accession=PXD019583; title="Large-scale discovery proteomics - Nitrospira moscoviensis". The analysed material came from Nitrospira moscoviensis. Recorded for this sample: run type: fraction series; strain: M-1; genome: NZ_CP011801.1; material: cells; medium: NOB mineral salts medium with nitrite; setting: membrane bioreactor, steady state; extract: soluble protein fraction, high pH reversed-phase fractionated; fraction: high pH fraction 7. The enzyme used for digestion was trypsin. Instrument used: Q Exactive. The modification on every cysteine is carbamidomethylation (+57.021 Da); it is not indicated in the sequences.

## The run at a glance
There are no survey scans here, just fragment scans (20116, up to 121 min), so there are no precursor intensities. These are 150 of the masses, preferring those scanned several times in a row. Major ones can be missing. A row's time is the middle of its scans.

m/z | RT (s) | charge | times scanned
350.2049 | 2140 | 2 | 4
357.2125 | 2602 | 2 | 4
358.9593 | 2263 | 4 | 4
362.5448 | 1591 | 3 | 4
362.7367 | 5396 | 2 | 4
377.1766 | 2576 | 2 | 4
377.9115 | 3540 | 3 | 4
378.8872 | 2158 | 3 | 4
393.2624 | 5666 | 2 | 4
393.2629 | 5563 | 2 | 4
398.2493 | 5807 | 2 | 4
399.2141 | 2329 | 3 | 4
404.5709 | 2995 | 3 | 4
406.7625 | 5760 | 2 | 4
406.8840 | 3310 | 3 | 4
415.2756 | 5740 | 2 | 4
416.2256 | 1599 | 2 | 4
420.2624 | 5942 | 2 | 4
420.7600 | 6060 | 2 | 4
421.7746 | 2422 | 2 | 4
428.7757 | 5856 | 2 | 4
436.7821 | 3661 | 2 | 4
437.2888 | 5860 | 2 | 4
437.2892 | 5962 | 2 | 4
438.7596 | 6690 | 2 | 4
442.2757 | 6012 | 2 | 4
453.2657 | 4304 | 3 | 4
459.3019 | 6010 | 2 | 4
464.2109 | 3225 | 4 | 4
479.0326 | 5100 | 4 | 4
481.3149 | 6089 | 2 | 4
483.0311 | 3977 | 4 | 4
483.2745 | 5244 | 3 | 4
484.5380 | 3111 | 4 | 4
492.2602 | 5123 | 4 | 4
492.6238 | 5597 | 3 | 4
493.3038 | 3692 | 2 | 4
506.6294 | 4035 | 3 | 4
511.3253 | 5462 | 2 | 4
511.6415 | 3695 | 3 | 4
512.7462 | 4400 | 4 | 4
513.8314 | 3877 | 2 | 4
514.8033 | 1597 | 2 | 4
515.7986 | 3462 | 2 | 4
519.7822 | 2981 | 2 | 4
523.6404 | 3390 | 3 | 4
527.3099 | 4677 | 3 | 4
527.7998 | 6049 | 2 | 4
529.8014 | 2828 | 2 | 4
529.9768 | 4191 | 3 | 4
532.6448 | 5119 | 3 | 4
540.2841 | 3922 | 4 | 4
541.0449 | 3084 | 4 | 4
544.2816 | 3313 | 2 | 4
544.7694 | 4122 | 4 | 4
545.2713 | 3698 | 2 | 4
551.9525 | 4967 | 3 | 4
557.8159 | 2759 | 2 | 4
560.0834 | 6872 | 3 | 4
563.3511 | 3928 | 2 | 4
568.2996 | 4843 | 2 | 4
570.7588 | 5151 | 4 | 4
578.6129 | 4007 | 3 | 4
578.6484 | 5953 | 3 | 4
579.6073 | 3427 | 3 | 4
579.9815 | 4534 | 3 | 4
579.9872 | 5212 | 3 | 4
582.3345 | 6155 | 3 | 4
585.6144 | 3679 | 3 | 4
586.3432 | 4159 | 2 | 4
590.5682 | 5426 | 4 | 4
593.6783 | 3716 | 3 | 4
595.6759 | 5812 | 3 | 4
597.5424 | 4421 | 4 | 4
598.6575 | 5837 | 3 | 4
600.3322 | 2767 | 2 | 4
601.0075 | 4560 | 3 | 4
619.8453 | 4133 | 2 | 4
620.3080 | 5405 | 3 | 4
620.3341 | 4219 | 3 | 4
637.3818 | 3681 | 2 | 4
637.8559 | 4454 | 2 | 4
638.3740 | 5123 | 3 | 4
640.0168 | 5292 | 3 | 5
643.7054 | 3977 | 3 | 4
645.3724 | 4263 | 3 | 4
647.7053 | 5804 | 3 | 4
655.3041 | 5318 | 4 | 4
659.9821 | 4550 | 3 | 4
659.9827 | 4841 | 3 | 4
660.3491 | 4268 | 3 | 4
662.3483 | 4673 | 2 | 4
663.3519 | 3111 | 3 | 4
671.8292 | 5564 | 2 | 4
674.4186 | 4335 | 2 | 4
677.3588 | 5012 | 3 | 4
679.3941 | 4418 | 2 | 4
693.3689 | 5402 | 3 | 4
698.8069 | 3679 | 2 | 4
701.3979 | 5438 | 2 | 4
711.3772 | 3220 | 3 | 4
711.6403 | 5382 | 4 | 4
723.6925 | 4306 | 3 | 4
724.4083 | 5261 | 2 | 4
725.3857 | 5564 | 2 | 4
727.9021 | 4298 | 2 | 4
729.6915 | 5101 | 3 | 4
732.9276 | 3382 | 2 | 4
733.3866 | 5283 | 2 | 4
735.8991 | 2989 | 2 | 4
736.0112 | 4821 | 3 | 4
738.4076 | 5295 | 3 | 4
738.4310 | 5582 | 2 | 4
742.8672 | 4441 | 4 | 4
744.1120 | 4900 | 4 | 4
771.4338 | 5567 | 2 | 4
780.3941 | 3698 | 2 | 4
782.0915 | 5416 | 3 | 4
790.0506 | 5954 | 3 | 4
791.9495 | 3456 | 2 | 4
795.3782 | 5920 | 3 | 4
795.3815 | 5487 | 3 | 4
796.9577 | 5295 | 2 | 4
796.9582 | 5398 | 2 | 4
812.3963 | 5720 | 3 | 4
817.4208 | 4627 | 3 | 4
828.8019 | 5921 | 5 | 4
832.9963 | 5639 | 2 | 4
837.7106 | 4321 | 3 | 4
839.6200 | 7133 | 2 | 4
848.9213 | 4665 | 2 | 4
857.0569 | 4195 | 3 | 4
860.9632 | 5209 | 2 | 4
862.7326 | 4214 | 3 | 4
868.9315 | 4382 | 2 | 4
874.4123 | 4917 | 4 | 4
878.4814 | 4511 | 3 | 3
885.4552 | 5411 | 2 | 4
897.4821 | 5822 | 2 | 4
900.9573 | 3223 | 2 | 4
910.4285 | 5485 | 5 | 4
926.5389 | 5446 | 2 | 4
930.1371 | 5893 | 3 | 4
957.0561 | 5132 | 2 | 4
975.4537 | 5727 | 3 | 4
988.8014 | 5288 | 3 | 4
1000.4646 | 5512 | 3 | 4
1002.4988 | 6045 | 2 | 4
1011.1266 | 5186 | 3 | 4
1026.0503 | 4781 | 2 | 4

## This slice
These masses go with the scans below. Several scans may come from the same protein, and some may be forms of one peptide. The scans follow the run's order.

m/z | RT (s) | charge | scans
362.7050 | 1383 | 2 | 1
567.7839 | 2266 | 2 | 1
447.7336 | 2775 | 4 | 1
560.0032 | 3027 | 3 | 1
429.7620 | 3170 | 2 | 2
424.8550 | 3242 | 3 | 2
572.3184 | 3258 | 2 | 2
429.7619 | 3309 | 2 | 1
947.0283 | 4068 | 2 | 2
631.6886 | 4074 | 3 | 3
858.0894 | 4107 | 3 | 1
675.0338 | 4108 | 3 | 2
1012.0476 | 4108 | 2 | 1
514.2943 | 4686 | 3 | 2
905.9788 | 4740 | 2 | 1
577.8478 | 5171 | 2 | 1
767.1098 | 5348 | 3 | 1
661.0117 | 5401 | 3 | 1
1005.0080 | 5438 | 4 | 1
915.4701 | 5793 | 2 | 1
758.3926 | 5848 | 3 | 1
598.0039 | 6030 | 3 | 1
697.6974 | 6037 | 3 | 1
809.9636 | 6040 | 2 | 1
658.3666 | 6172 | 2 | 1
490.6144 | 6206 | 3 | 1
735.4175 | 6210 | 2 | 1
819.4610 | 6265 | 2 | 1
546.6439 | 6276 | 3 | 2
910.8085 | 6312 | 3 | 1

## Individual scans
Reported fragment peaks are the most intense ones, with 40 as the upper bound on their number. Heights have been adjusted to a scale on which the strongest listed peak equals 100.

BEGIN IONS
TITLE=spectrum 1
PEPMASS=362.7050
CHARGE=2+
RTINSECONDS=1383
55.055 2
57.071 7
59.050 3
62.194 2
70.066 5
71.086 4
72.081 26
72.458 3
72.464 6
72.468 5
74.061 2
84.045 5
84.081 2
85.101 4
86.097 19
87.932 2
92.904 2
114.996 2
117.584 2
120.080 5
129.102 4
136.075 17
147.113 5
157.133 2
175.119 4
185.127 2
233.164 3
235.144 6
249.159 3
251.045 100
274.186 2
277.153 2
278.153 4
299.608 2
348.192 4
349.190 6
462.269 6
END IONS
Peptide call: unidentified

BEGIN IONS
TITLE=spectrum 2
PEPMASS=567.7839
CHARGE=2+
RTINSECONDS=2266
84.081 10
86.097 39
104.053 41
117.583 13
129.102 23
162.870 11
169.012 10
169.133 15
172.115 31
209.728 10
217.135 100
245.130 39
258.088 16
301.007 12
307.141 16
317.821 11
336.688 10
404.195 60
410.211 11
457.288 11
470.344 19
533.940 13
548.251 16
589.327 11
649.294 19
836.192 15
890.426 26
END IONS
Peptide call: MLAGLTGSPCK
Match confidence: 99%
Alternatives: n/a
Protein: Putative UDP-glucose 4-epimerase (NITMOv2_4165, A0A0K2GHX0)
Annotation:
Imm-K-NH3	84.081
Imm-L/I	86.097
Imm-M	104.053
y1-H2O	129.102
a2	217.135
b2	245.130
internal PC	258.088
y2	307.141
y3	404.195
y5	548.251
y6	649.294
y9	890.426

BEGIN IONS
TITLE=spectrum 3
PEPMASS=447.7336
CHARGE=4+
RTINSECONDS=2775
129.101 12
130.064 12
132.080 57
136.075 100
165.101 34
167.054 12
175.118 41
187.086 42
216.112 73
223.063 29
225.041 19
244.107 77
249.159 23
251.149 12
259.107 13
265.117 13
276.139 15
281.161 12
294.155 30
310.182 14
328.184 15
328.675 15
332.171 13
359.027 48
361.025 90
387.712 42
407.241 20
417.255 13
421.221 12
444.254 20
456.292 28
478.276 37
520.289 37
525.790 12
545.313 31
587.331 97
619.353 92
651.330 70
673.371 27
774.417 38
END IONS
Peptide call: GVHLAMEYLTQQNKR
Match confidence: 99%
Alternatives: n/a
Protein: Glutamate synthase [NADPH] small chain (gltD, A0A0K2GGQ9)
Annotation:
a2	129.101
Imm-Y	136.075
y1	175.118
b3	294.155
y5-NH3++	328.675
y6++	387.712
b4	407.241
y3	417.255
y7++	444.254
b5	478.276
y8++	525.790
y4	545.313
y5	673.371
y6	774.417

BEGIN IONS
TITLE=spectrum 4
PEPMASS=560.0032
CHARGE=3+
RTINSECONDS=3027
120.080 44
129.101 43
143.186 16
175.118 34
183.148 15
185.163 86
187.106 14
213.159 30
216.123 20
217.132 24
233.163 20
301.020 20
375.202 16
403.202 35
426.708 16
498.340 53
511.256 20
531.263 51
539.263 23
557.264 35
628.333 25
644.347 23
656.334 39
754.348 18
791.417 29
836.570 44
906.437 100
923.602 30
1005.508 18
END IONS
Peptide call: RDPSTVVSPIKPLRL
Match confidence: 90%
Alternatives: n/a
Protein: Putative Glyoxalase (NITMOv2_0014, A0A0K2G6A3)
Annotation:
y4	498.340
b5	557.264
b6	656.334
y7	836.570
y8	923.602

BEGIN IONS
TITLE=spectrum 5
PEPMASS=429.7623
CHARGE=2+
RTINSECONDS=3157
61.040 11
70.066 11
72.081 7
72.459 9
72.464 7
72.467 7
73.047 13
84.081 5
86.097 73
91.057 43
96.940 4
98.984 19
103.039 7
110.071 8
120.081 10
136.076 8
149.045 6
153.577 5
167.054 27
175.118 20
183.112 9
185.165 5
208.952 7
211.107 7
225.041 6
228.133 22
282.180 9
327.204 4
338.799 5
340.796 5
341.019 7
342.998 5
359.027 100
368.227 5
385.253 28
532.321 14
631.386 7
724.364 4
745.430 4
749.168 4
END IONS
Peptide call: LNVFPIR
Match confidence: 50%
Alternatives: LNVFPLR, 50%
The I/L forms fit the peaks equally well.
Protein: Transcriptional regulator, NifA subfamily, Fis Family (NITMOv2_4005, A0A0K2GHP8)
Annotation, assuming the first:
Imm-P	70.066
Imm-V	72.081
Imm-L/I	86.097
Imm-F	120.081
y1	175.118
b2-NH3	211.107
b2	228.133
b3	327.204
y3-NH3	368.227
y3	385.253
y4	532.321
y5	631.386
y6	745.430

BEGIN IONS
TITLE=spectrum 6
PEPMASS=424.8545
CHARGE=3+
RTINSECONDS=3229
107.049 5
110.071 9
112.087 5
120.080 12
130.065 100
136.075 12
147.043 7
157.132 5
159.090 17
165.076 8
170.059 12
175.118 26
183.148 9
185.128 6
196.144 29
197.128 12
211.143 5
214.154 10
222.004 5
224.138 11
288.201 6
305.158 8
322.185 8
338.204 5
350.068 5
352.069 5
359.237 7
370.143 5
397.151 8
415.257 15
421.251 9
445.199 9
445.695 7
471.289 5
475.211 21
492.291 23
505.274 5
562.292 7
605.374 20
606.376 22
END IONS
Peptide call: no reliable match

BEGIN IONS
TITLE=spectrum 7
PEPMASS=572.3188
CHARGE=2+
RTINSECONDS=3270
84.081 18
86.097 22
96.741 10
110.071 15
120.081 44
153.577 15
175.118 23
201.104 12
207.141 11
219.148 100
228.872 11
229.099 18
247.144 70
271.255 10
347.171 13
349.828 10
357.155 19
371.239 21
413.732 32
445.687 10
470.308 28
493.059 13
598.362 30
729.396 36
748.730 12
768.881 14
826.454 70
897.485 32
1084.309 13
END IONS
Peptide call: VFAPMQVPVR
Match confidence: 99%
Alternatives: n/a
Protein: Helix-turn-helix, type 11 domain protein (NITMOv2_3588, A0A0K2GGA2)
Annotation:
Imm-F	120.081
y1	175.118
internal PM-CO	201.104
a2	219.148
internal PM	229.099
b2	247.144
internal PMQ	357.155
y3	371.239
y7++	413.732
y4	470.308
y5	598.362
y6	729.396
y7	826.454
y8	897.485

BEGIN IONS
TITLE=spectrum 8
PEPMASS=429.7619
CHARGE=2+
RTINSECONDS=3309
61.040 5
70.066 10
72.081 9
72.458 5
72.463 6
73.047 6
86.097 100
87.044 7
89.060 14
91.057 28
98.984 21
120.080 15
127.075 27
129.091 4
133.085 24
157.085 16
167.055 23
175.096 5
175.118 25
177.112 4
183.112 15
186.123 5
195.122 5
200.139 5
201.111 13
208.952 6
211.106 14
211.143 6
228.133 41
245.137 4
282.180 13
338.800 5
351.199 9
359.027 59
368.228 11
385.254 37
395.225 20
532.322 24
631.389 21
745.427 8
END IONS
Peptide call: LNVFPIR
Match confidence: 50%
Alternatives: LNVFPLR, 50%
The I/L forms fit the peaks equally well.
Protein: Transcriptional regulator, NifA subfamily, Fis Family (NITMOv2_4005, A0A0K2GHP8)
Annotation, assuming the first:
Imm-P	70.066
Imm-V	72.081
Imm-L/I	86.097
Imm-F	120.080
y1	175.118
a2	200.139
b2-NH3	211.106
internal PI	211.143
b2	228.133
y3-NH3	368.228
y3	385.254
y4	532.322
y5	631.389
y6	745.427

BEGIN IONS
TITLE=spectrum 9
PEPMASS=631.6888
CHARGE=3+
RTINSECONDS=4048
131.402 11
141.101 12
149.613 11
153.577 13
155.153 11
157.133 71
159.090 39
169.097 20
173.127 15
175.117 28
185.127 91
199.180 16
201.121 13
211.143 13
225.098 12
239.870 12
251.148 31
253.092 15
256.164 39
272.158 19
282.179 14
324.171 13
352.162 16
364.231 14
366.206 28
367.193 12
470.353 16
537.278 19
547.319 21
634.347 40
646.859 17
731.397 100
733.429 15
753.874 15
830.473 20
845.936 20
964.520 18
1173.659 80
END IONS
Peptide call: LAALVDHPFVVPSTVTAR
Match confidence: 99%
Alternatives: n/a
Protein: Phosphoheptose isomerase (gmhA, A0A0K2GJ66)
Annotation:
a2	157.133
internal TV-CO	173.127
y1	175.117
b2	185.127
internal TV	201.121
internal DH-CO	225.098
internal DH	253.092
b3	256.164
internal VTA	272.158
internal VDH	352.162
y7++	366.206
y5	547.319
y6	634.347
y12-H2O++	646.859
y7	731.397
y8	830.473
b9	964.520
y11	1173.659

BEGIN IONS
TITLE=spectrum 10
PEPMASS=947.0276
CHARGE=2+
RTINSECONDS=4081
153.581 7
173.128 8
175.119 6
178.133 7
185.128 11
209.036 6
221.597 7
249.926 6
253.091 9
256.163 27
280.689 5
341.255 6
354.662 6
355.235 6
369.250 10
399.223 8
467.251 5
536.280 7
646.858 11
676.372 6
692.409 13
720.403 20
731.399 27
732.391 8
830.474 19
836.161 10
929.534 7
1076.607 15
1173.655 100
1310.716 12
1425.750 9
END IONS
Same neutral mass as scan 9, in a different charge state. Recurring here: scan 9's b2, b3, y1, y7, y8 and y11.
Peptide call: LAALVDHPFVVPSTVTAR
Match confidence: 99%
Alternatives: n/a
Protein: Phosphoheptose isomerase (gmhA, A0A0K2GJ66)
Annotation:
y1	175.119
b2	185.128
internal DH	253.091
b3	256.163
a4	341.255
internal AALV	355.235
b4	369.250
internal ALVD	399.223
y12-H2O++	646.858
a7	692.409
b7	720.403
y7	731.399
y8	830.474
y9	929.534
y10	1076.607
y11	1173.655
y12	1310.716
y13	1425.750

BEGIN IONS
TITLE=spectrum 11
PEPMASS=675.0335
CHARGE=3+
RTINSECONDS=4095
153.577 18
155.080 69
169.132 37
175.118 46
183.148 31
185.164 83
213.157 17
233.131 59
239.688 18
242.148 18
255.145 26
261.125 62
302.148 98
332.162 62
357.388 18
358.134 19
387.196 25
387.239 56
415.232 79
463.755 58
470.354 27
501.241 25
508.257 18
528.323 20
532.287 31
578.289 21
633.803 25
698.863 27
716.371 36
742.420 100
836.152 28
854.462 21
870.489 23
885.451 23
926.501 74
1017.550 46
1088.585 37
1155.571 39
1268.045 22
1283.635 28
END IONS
Peptide call: IVPGFIIQGGDPLSKNPDR
Match confidence: 99%
Alternatives: n/a
Protein: Peptidyl-prolyl cis-trans isomerase (ppiC, A0A0K2GG93)
Annotation:
y1	175.118
a2	185.164
b2	213.157
internal PGF	302.148
internal QGGD	358.134
y3	387.196
y7++	415.232
y8++	463.755
y4	501.241
y11++	578.289
y12-NH3++	633.803
y13++	698.863
y6	716.371
y8	926.501
y11	1155.571
y12	1283.635

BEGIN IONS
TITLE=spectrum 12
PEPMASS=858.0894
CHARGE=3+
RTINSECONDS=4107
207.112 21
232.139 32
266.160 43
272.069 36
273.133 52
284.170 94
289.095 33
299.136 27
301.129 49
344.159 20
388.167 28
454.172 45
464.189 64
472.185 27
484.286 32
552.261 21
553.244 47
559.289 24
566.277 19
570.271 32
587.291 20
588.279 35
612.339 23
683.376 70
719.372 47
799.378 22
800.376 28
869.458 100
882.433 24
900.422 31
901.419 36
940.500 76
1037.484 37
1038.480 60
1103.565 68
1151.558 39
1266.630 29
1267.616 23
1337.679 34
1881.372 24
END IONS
Peptide call: QCVTVKPTYSAAYYAWAQSLHK
Match confidence: 99%
Alternatives: n/a
Protein: Uncharacterized protein (NITMOv2_3600, A0A0K2GHA6)
Annotation:
y2-H2O	266.160
b2-NH3	272.069
y2	284.170
b2	289.095
b3	388.167
b4-NH3	472.185
y4	484.286
b5-H2O	570.271
b5	588.279
y5	612.339
y6	683.376
y7	869.458
y8	940.500
y9	1103.565
y10	1266.630
y11	1337.679

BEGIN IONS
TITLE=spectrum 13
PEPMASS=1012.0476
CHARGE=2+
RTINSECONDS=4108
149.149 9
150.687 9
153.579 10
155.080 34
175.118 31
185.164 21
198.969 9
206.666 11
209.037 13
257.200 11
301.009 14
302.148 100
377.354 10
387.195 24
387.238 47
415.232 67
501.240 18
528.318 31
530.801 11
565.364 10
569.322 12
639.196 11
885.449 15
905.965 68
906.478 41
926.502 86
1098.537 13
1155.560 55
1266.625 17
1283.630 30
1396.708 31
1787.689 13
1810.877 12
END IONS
The same neutral mass as scan 11, in a different charge state and at about the same time. Recurring here: scan 11's y1, y3, y4, y8, y11 and y12.
Peptide call: IVPGFIIQGGDPLSKNPDR
Match confidence: 99%
Alternatives: n/a
Protein: Peptidyl-prolyl cis-trans isomerase (ppiC, A0A0K2GG93)
Annotation:
internal PG	155.080
y1	175.118
a2	185.164
internal PGF	302.148
y3	387.195
internal PGFI	415.232
y4	501.240
internal PGFII	528.318
y17++	905.965
y8	926.502
y10	1098.537
y11	1155.560
y12-NH3	1266.625
y12	1283.630
y13	1396.708

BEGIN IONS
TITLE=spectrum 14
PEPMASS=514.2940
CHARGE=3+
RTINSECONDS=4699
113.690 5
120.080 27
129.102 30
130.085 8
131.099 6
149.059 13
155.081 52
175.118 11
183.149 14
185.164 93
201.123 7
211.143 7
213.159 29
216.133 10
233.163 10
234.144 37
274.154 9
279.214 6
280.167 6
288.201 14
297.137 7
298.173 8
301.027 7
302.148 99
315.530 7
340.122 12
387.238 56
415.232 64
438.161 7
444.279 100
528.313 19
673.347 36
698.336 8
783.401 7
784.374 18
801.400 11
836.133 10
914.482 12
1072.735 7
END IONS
Compared with scan 11, this peptide measures about 482.22 Da lighter. The peaks in common include scan 11's b2. Shifted by that mass: scan 11's y8 to 444.279 (y4 here), y11 to 673.347 (y7 here), y12 to 801.400 (y8 here).
Peptide call: IVPGFIIQGGDPLSK
Match confidence: 90%
Alternatives: n/a
Protein: Peptidyl-prolyl cis-trans isomerase (ppiC, A0A0K2GG93)
Annotation:
Imm-F	120.080
y1-H2O	129.102
y1-NH3	130.085
internal PG	155.081
internal PL-CO	183.149
a2	185.164
internal LS	201.123
internal PL	211.143
b2	213.159
y2-H2O	216.133
y2	234.144
internal PLS	298.173
internal PGF	302.148
internal PGFI	415.232
y4	444.279
internal PGFII	528.313
y7	673.347
y8-H2O	783.401
y8-NH3	784.374
y8	801.400
y9	914.482

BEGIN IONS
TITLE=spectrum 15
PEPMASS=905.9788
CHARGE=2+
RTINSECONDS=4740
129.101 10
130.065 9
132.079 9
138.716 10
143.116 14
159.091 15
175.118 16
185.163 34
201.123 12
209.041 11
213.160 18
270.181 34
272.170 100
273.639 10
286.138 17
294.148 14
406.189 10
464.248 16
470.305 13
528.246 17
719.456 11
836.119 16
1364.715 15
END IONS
Peptide call: IVGIDLGTTNSLVAYM(+15.99)K
Match confidence: 75%
Alternatives: other, 25%
Protein: Chaperone protein DnaK (dnaK, A0A0K2GIK4), if the peptide is right
Annotation:
y1-H2O	129.101
a2	185.163
b2	213.160
b3	270.181
internal GID	286.138
y2	294.148
y4-CH4SO	464.248
y4	528.246

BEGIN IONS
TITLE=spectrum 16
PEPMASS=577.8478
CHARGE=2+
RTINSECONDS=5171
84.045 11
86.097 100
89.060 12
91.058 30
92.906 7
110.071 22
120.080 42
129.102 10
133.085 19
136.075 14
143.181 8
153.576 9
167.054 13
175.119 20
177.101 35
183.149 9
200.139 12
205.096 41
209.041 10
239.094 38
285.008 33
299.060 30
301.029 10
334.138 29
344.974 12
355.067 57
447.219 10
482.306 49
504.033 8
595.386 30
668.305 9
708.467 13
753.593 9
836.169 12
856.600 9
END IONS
Peptide call: GFELIIPPLR
Match confidence: 99%
Alternatives: n/a
Protein: Hydrogenase transcriptional regulatory protein (hoxA, A0A088N9I8)
Annotation:
Imm-E-H2O	84.045
Imm-L/I	86.097
Imm-F	120.080
y1	175.119
a2	177.101
b2	205.096
b3	334.138
b4	447.219
y4	482.306
y5	595.386
y6	708.467

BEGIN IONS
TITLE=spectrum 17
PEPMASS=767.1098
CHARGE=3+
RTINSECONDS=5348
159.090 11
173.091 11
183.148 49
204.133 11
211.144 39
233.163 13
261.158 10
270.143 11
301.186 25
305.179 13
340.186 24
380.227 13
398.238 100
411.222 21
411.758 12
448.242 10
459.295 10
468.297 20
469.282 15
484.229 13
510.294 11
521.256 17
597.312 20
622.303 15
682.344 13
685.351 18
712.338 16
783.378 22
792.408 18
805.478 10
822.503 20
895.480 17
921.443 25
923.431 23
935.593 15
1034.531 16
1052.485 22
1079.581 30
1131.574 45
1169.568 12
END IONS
Peptide call: QLKPLIELLATPSPLSEAPPGK
Match confidence: 90%
Alternatives: n/a
Protein: Uncharacterized protein (NITMOv2_0397, A0A0K2G799)
Annotation:
y2	204.133
internal ATP	270.143
y3	301.186
y4-H2O	380.227
y4	398.238
b7++	411.758
y9++	448.242
b8-H2O++	459.295
b8++	468.297
y5	469.282
y7	685.351
b7-NH3	805.478
b7	822.503
y9	895.480
b8	935.593
y11	1079.581
Looks chimeric with: AFQHLDAWTVPLEAVTSETGK, 3+, precursor 767.39. Ions: y3 305.179, b4 484.229, y5 521.256, b5 597.312, y6 622.303, b6 712.338, b7 783.378, y8 792.408, y9 921.443, y10 1034.531, b10 1169.568

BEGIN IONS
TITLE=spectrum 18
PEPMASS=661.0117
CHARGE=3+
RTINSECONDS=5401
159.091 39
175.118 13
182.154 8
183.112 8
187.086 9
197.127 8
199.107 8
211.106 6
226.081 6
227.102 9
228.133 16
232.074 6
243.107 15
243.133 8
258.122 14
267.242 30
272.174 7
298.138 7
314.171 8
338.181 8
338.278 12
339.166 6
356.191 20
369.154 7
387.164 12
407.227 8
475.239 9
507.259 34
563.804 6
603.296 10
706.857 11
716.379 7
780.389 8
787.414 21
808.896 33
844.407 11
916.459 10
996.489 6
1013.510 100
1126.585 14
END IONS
Peptide call: INQIEAWLPEALQHYR
Match confidence: 99%
Alternatives: n/a
Protein: Putative Peptidase M48, Ste24p (NITMOv2_3322, A0A0K2GFH7)
Annotation:
Imm-W	159.091
y1	175.118
internal PE-CO	199.107
b2-NH3	211.106
internal PE	227.102
b2	228.133
internal NQ	243.107
internal IE	243.133
internal AW	258.122
internal PEA	298.138
internal IEA	314.171
y2	338.181
b3-NH3	339.166
b3	356.191
internal EAW-H2O	369.154
internal EAW	387.164
y3	475.239
y8++	507.259
y9++	563.804
y4	603.296
y5	716.379
y6	787.414
y7	916.459
y8-NH3	996.489
y8	1013.510
y9	1126.585

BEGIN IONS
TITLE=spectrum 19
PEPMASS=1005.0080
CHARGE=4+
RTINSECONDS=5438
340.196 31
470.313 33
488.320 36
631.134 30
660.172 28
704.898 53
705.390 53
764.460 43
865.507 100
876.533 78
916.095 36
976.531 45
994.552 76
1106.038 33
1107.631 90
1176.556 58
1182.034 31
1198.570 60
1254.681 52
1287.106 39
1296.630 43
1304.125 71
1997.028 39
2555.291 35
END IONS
Peptide call: QERPSTLTQQQLDQDRNQAGTPNPGFLETYLTLVR via the M+2 peak
Match confidence: 55%
Alternatives: other, 45%
Protein: TonB-dependent receptor (NITMOv2_1614, A0A0K2GAR6), if the peptide is right
Annotation:
y4-H2O	470.313
y4	488.320
y12++	704.898
y6	764.460
y7	865.507
y8-H2O	976.531
y8	994.552
y9	1107.631
b31+++	1176.556
b21++	1198.570
y10	1254.681
b23++	1304.125

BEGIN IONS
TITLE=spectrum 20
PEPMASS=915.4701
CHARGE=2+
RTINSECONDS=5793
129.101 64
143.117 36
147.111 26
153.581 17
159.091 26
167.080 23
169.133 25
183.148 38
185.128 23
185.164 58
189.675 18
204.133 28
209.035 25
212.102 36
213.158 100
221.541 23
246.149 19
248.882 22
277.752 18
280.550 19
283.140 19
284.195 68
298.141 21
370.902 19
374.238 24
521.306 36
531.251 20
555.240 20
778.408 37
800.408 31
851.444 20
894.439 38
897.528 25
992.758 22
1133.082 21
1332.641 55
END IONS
Peptide call: VLAVDPNDEVAWFGLGK
Match confidence: 90%
Alternatives: n/a
Protein: Uncharacterized protein (NITMOv2_3600, A0A0K2GHA6)
Annotation:
y1-H2O	129.101
y1	147.111
Imm-W	159.091
internal LA	185.128
a2	185.164
y2	204.133
internal PN	212.102
b2	213.158
b3	284.195
y4	374.238
y5	521.306
internal PNDEV	555.240
y12	1332.641

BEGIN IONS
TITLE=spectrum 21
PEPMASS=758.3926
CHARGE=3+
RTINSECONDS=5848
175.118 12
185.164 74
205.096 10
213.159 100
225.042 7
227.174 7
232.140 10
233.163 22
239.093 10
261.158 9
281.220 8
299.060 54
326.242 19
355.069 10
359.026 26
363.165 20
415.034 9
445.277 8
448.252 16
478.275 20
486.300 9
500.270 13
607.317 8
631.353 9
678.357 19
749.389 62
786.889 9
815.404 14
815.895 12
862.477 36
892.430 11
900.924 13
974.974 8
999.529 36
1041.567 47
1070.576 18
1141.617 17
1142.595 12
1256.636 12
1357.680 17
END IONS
Peptide call: VLLFGNGGSATDAAHIAAEFVGR
Match confidence: 99%
Alternatives: n/a
Protein: Phosphoheptose isomerase (gmhA, A0A0K2GJ66)
Annotation:
y1	175.118
a2	185.164
internal FG	205.096
b2	213.159
internal LL	227.174
y2	232.140
internal LF-CO	233.163
internal LF	261.158
b3	326.242
y4	478.275
y9++	500.270
y5	607.317
y6	678.357
y7	749.389
y16++	786.889
y17++	815.404
y8	862.477
y19++	900.924
y9	999.529
y10	1070.576
y11	1141.617
y12	1256.636
y13	1357.680

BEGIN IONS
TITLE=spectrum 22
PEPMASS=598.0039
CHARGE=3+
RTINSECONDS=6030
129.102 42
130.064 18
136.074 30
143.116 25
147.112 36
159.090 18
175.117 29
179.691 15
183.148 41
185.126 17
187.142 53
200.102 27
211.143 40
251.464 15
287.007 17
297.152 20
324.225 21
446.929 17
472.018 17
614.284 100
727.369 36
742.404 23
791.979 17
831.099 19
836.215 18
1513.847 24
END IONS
Peptide call: DRVQDIPLLVSYFVK
Match confidence: 85%
Alternatives: other, 15%
Protein: Transcriptional regulator, NifA subfamily, Fis Family (NITMOv2_4005, A0A0K2GHP8)
Annotation:
y1-H2O	129.102
Imm-Y	136.074
y1	147.112
b5	614.284
b6	727.369
y6	742.404

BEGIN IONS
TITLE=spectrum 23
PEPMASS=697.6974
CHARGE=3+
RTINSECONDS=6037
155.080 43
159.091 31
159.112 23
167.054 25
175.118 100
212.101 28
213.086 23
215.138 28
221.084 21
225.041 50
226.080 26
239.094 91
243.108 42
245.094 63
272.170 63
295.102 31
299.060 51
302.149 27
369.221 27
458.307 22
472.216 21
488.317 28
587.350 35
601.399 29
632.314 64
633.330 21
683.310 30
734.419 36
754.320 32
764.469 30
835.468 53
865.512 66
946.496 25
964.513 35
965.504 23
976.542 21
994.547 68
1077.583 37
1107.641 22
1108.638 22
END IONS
Peptide call: NQAGTPNPGFLETYLTLVR
Match confidence: 99%
Alternatives: n/a
Protein: TonB-dependent receptor (NITMOv2_1614, A0A0K2GAR6)
Annotation:
y1	175.118
b2-NH3	226.080
b2	243.108
internal PGF	302.149
b5	472.216
y4	488.317
y5	601.399
b7	683.310
y6	764.469
y7	865.512
y8-H2O	976.542
y8	994.547
y9	1107.641
y9 isotope	1108.638
Looks chimeric with: WNNDQLPM(+15.99)IETFEALVR, 3+, precursor 698.00. Ions: y4 458.307, y5 587.350, y6 734.419, y7 835.468, y8 964.513

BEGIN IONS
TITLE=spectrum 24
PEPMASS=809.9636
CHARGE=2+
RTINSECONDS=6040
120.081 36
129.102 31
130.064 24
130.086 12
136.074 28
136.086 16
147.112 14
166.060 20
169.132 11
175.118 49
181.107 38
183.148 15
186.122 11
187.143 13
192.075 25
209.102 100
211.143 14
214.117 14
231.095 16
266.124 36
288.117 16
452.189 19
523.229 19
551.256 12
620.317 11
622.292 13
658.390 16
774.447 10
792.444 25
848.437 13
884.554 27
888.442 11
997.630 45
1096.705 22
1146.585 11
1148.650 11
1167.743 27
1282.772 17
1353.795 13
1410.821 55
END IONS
Peptide call: AHGADAVLLIVAALER
Match confidence: 99%
Alternatives: n/a
Protein: Indole-3-glycerol phosphate synthase (trpC, A0A0K2GCM6)
Annotation:
y1	175.118
a2	181.107
b2	209.102
b3	266.124
b5	452.189
b6	523.229
b7	622.292
y6	658.390
y15++	774.447
y8	884.554
y9	997.630
y10	1096.705
y11	1167.743
y12	1282.772
y13	1353.795
y14	1410.821

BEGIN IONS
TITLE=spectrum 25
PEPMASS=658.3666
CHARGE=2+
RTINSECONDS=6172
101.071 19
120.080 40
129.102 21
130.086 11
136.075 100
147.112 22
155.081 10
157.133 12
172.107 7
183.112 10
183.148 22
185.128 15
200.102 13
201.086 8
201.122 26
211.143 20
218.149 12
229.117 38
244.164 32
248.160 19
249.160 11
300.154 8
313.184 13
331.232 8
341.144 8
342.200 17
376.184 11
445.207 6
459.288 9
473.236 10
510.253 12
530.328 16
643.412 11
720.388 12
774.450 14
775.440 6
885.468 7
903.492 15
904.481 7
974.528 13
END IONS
Peptide call: LDLAEMLAQLAK
Match confidence: 99%
Alternatives: n/a
Protein: HTH cro/C1-type domain-containing protein (NITMOv2_1394, A0A0K2GA19)
Annotation:
Imm-Q	101.071
y1-H2O	129.102
y1-NH3	130.086
y1	147.112
a2	201.122
y2	218.149
b2	229.117
internal DLA	300.154
internal LAQ	313.184
y3	331.232
b3	342.200
internal LAEM	445.207
y4	459.288
y5	530.328
y6	643.412
y7	774.450
y8	903.492
y9	974.528

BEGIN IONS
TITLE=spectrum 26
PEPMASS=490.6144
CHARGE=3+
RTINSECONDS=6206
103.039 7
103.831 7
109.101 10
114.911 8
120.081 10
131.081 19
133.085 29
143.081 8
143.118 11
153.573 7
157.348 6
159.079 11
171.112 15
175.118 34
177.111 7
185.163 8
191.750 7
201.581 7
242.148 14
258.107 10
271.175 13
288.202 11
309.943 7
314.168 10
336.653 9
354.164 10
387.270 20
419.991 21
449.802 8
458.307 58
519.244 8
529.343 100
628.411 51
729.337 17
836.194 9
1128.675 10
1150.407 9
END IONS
Peptide call: SAQELEAIVAAVLR
Match confidence: 99%
Alternatives: n/a
Protein: GatB/YqeY domain-containing protein (NITMOv2_1125, A0A0K2G9A9)
Annotation:
a2	131.081
internal AA	143.081
internal VA-CO	143.118
internal VA	171.112
y1	175.118
internal VAA	242.148
internal QE	258.107
y2-NH3	271.175
y2	288.202
internal LEA	314.168
y3	387.270
y4	458.307
y5	529.343
y6	628.411
b7	729.337

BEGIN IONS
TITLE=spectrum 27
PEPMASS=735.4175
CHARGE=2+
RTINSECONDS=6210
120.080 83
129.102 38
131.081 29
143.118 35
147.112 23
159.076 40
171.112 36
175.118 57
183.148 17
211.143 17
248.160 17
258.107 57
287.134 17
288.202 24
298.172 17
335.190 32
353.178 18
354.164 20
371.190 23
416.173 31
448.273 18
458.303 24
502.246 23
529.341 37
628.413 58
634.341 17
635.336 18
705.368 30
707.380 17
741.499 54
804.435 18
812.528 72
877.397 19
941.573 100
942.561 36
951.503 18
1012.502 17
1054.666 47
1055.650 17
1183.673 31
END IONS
Same neutral mass as scan 26, in a different charge state and at about the same time. Recurring here: scan 26's y1, y2, y4, y5 and y6.
Peptide call: SAQELEAIVAAVLR
Match confidence: 99%
Alternatives: n/a
Protein: GatB/YqeY domain-containing protein (NITMOv2_1125, A0A0K2G9A9)
Annotation:
a2	131.081
internal VA-CO	143.118
b2	159.076
internal VA	171.112
y1	175.118
internal QE	258.107
b3	287.134
y2	288.202
internal QEL-H2O	353.178
internal QEL	371.190
b4	416.173
y4	458.303
y5	529.341
y6	628.413
y7	741.499
y8	812.528
y9	941.573
y10	1054.666

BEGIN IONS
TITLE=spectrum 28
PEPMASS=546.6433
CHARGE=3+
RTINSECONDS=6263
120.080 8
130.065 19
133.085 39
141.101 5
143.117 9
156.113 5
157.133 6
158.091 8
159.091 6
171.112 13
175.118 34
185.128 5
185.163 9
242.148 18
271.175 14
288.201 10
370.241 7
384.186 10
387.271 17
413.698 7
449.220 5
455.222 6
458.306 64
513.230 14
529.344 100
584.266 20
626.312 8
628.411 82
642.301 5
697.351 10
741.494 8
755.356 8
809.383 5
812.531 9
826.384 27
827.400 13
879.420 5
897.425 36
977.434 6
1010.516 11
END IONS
Relative to scan 26, this peptide measures about 168.09 Da heavier. Recurring here: scan 26's y1, y2, y3, y4, y5 and y6. Moved by the same mass: scan 26's b7 to 897.425 (b9 here).
Peptide call: APSAQELEAIVAAVLR
Match confidence: 98%
Alternatives: n/a
Protein: GatB/YqeY domain-containing protein (NITMOv2_1125, A0A0K2G9A9)
Annotation:
a2	141.101
internal VA-CO	143.117
internal AI-CO	157.133
y1-NH3	158.091
internal VA	171.112
y1	175.118
internal AI	185.128
internal VAA	242.148
y2-NH3	271.175
y2	288.201
y3-NH3	370.241
internal PSAQ	384.186
y3	387.271
b5	455.222
y4	458.306
internal PSAQE	513.230
y5	529.344
b6	584.266
internal PSAQEL	626.312
y6	628.411
b7	697.351
y7	741.494
y8	812.531
b8	826.384
b9-H2O	879.420
b9	897.425
b10	1010.516

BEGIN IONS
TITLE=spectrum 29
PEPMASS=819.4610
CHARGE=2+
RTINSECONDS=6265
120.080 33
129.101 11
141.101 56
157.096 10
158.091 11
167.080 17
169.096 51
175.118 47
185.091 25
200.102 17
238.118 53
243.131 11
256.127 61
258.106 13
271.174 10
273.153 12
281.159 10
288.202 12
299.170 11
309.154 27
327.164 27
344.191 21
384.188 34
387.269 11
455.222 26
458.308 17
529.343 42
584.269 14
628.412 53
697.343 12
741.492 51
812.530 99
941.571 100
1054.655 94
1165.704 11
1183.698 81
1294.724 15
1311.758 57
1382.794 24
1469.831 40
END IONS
The same neutral mass as scan 28, at another charge and at about the same time. The peaks in common include that scan's y1, y2, y3, y4, y5, y6, y7 and y8.
Peptide call: APSAQELEAIVAAVLR
Match confidence: 99%
Alternatives: n/a
Protein: GatB/YqeY domain-containing protein (NITMOv2_1125, A0A0K2G9A9)
Annotation:
a2	141.101
internal PS-CO	157.096
y1-NH3	158.091
internal PS-H2O	167.080
b2	169.096
y1	175.118
internal PS	185.091
internal AQ	200.102
b3-H2O	238.118
internal EL	243.131
b3	256.127
internal QE	258.106
y2-NH3	271.174
y2	288.202
a4	299.170
b4-H2O	309.154
b4	327.164
internal PSAQ	384.188
y3	387.269
b5	455.222
y4	458.308
y5	529.343
b6	584.269
y6	628.412
b7	697.343
y7	741.492
y8	812.530
y9	941.571
y10	1054.655
y11	1183.698
y12-NH3	1294.724
y12	1311.758
y13	1382.794
y14	1469.831

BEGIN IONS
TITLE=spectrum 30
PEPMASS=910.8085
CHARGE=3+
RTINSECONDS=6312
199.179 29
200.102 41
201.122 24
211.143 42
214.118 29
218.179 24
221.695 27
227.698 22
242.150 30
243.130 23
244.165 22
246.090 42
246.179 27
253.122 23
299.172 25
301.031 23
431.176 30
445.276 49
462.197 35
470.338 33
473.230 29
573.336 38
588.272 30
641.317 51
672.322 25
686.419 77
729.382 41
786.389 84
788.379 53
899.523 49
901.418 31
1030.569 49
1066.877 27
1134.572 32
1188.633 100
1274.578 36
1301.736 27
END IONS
Peptide call: SVEDPIFDAQVNILGTMNVLQQAVK via the M+1 peak
Match confidence: 90%
Alternatives: n/a
Protein: Putative UDP-glucose 4-epimerase (NITMOv2_4165, A0A0K2GHX0)
Annotation:
y2	246.179
internal AQV	299.172
b4	431.176
y4	445.276
internal FDAQ	462.197
y5	573.336
b6	641.317
y6	686.419
b7	788.379
y8	899.523
y9	1030.569
y11	1188.633
y12	1301.736

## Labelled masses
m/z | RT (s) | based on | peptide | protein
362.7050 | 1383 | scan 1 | unknown | -
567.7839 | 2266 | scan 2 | MLAGLTGSPCK | Putative UDP-glucose 4-epimerase (A0A0K2GHX0)
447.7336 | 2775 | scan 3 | GVHLAMEYLTQQNKR | gltD
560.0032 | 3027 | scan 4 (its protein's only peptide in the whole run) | RDPSTVVSPIKPLRL | Putative Glyoxalase (A0A0K2G6A3) (rests on one peptide)
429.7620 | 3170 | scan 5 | LNVFPIR (I or L uncertain) | Transcriptional regulator, NifA subfamily, Fis Family (A0A0K2GHP8)
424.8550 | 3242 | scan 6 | unknown | -
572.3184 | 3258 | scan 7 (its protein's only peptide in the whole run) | VFAPMQVPVR | Helix-turn-helix, type 11 domain protein (A0A0K2GGA2) (rests on one peptide)
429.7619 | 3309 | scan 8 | LNVFPIR (I or L uncertain) | Transcriptional regulator, NifA subfamily, Fis Family (A0A0K2GHP8)
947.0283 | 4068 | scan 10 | LAALVDHPFVVPSTVTAR | gmhA
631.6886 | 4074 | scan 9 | LAALVDHPFVVPSTVTAR | gmhA
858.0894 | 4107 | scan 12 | QCVTVKPTYSAAYYAWAQSLHK | Uncharacterized protein (A0A0K2GHA6)
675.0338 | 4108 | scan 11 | IVPGFIIQGGDPLSKNPDR | ppiC
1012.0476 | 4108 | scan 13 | IVPGFIIQGGDPLSKNPDR | ppiC
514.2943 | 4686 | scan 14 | IVPGFIIQGGDPLSK | ppiC
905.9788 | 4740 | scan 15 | IVGIDLGTTNSLVAYM(+15.99)K (uncertain) | dnaK, if the peptide is right
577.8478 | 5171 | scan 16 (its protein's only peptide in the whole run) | GFELIIPPLR | hoxA (rests on one peptide)
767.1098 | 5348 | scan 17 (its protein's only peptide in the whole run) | QLKPLIELLATPSPLSEAPPGK | Uncharacterized protein (A0A0K2G799) (rests on one peptide)
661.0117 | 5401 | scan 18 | INQIEAWLPEALQHYR | Putative Peptidase M48, Ste24p (A0A0K2GFH7)
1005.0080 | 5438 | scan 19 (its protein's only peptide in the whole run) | QERPSTLTQQQLDQDRNQAGTPNPGFLETYLTLVR via the M+2 peak (uncertain) | TonB-dependent receptor (A0A0K2GAR6), if the peptide is right (rests on one peptide)
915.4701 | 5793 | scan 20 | VLAVDPNDEVAWFGLGK | Uncharacterized protein (A0A0K2GHA6)
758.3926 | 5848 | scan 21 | VLLFGNGGSATDAAHIAAEFVGR | gmhA
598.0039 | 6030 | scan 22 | DRVQDIPLLVSYFVK | Transcriptional regulator, NifA subfamily, Fis Family (A0A0K2GHP8)
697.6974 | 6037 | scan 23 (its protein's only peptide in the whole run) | NQAGTPNPGFLETYLTLVR | TonB-dependent receptor (A0A0K2GAR6) (rests on one peptide)
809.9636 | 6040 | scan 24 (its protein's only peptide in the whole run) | AHGADAVLLIVAALER | trpC (rests on one peptide)
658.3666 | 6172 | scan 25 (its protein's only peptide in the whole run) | LDLAEMLAQLAK | HTH cro/C1-type domain-containing protein (A0A0K2GA19) (rests on one peptide)
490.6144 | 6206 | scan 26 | SAQELEAIVAAVLR | GatB/YqeY domain-containing protein (A0A0K2G9A9)
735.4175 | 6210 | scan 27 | SAQELEAIVAAVLR | GatB/YqeY domain-containing protein (A0A0K2G9A9)
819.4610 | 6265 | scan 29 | APSAQELEAIVAAVLR | GatB/YqeY domain-containing protein (A0A0K2G9A9)
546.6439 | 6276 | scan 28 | APSAQELEAIVAAVLR | GatB/YqeY domain-containing protein (A0A0K2G9A9)
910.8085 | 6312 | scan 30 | SVEDPIFDAQVNILGTMNVLQQAVK via the M+1 peak | Putative UDP-glucose 4-epimerase (A0A0K2GHX0)

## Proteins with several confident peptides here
- Scans 2 and 30: 2 peptides of Putative UDP-glucose 4-epimerase (NITMOv2_4165, A0A0K2GHX0). These scans cover residues 81-105 and 248-258 of its 307 residues.
- Scans 5, 8 and 22: 2 peptides of Transcriptional regulator, NifA subfamily, Fis Family (NITMOv2_4005, A0A0K2GHP8). These scans cover residues 651-657 and 663-677 of its 797 residues.
- Scans 9, 10 and 21: 2 peptides of Phosphoheptose isomerase (gmhA, A0A0K2GJ66). These scans cover residues 44-66 and 150-167 of its 192 residues.
- Scans 11, 13 and 14: 2 peptides of Peptidyl-prolyl cis-trans isomerase (ppiC, A0A0K2GG93). These scans cover residues 69-87 of its 188 residues.
- Scans 12 and 20: 2 peptides of Uncharacterized protein (NITMOv2_3600, A0A0K2GHA6). These scans cover residues 12-28 and 45-66 of its 105 residues.
- Scans 26, 27, 28 and 29: 2 peptides of GatB/YqeY domain-containing protein (NITMOv2_1125, A0A0K2G9A9). These scans cover residues 93-108 of its 149 residues.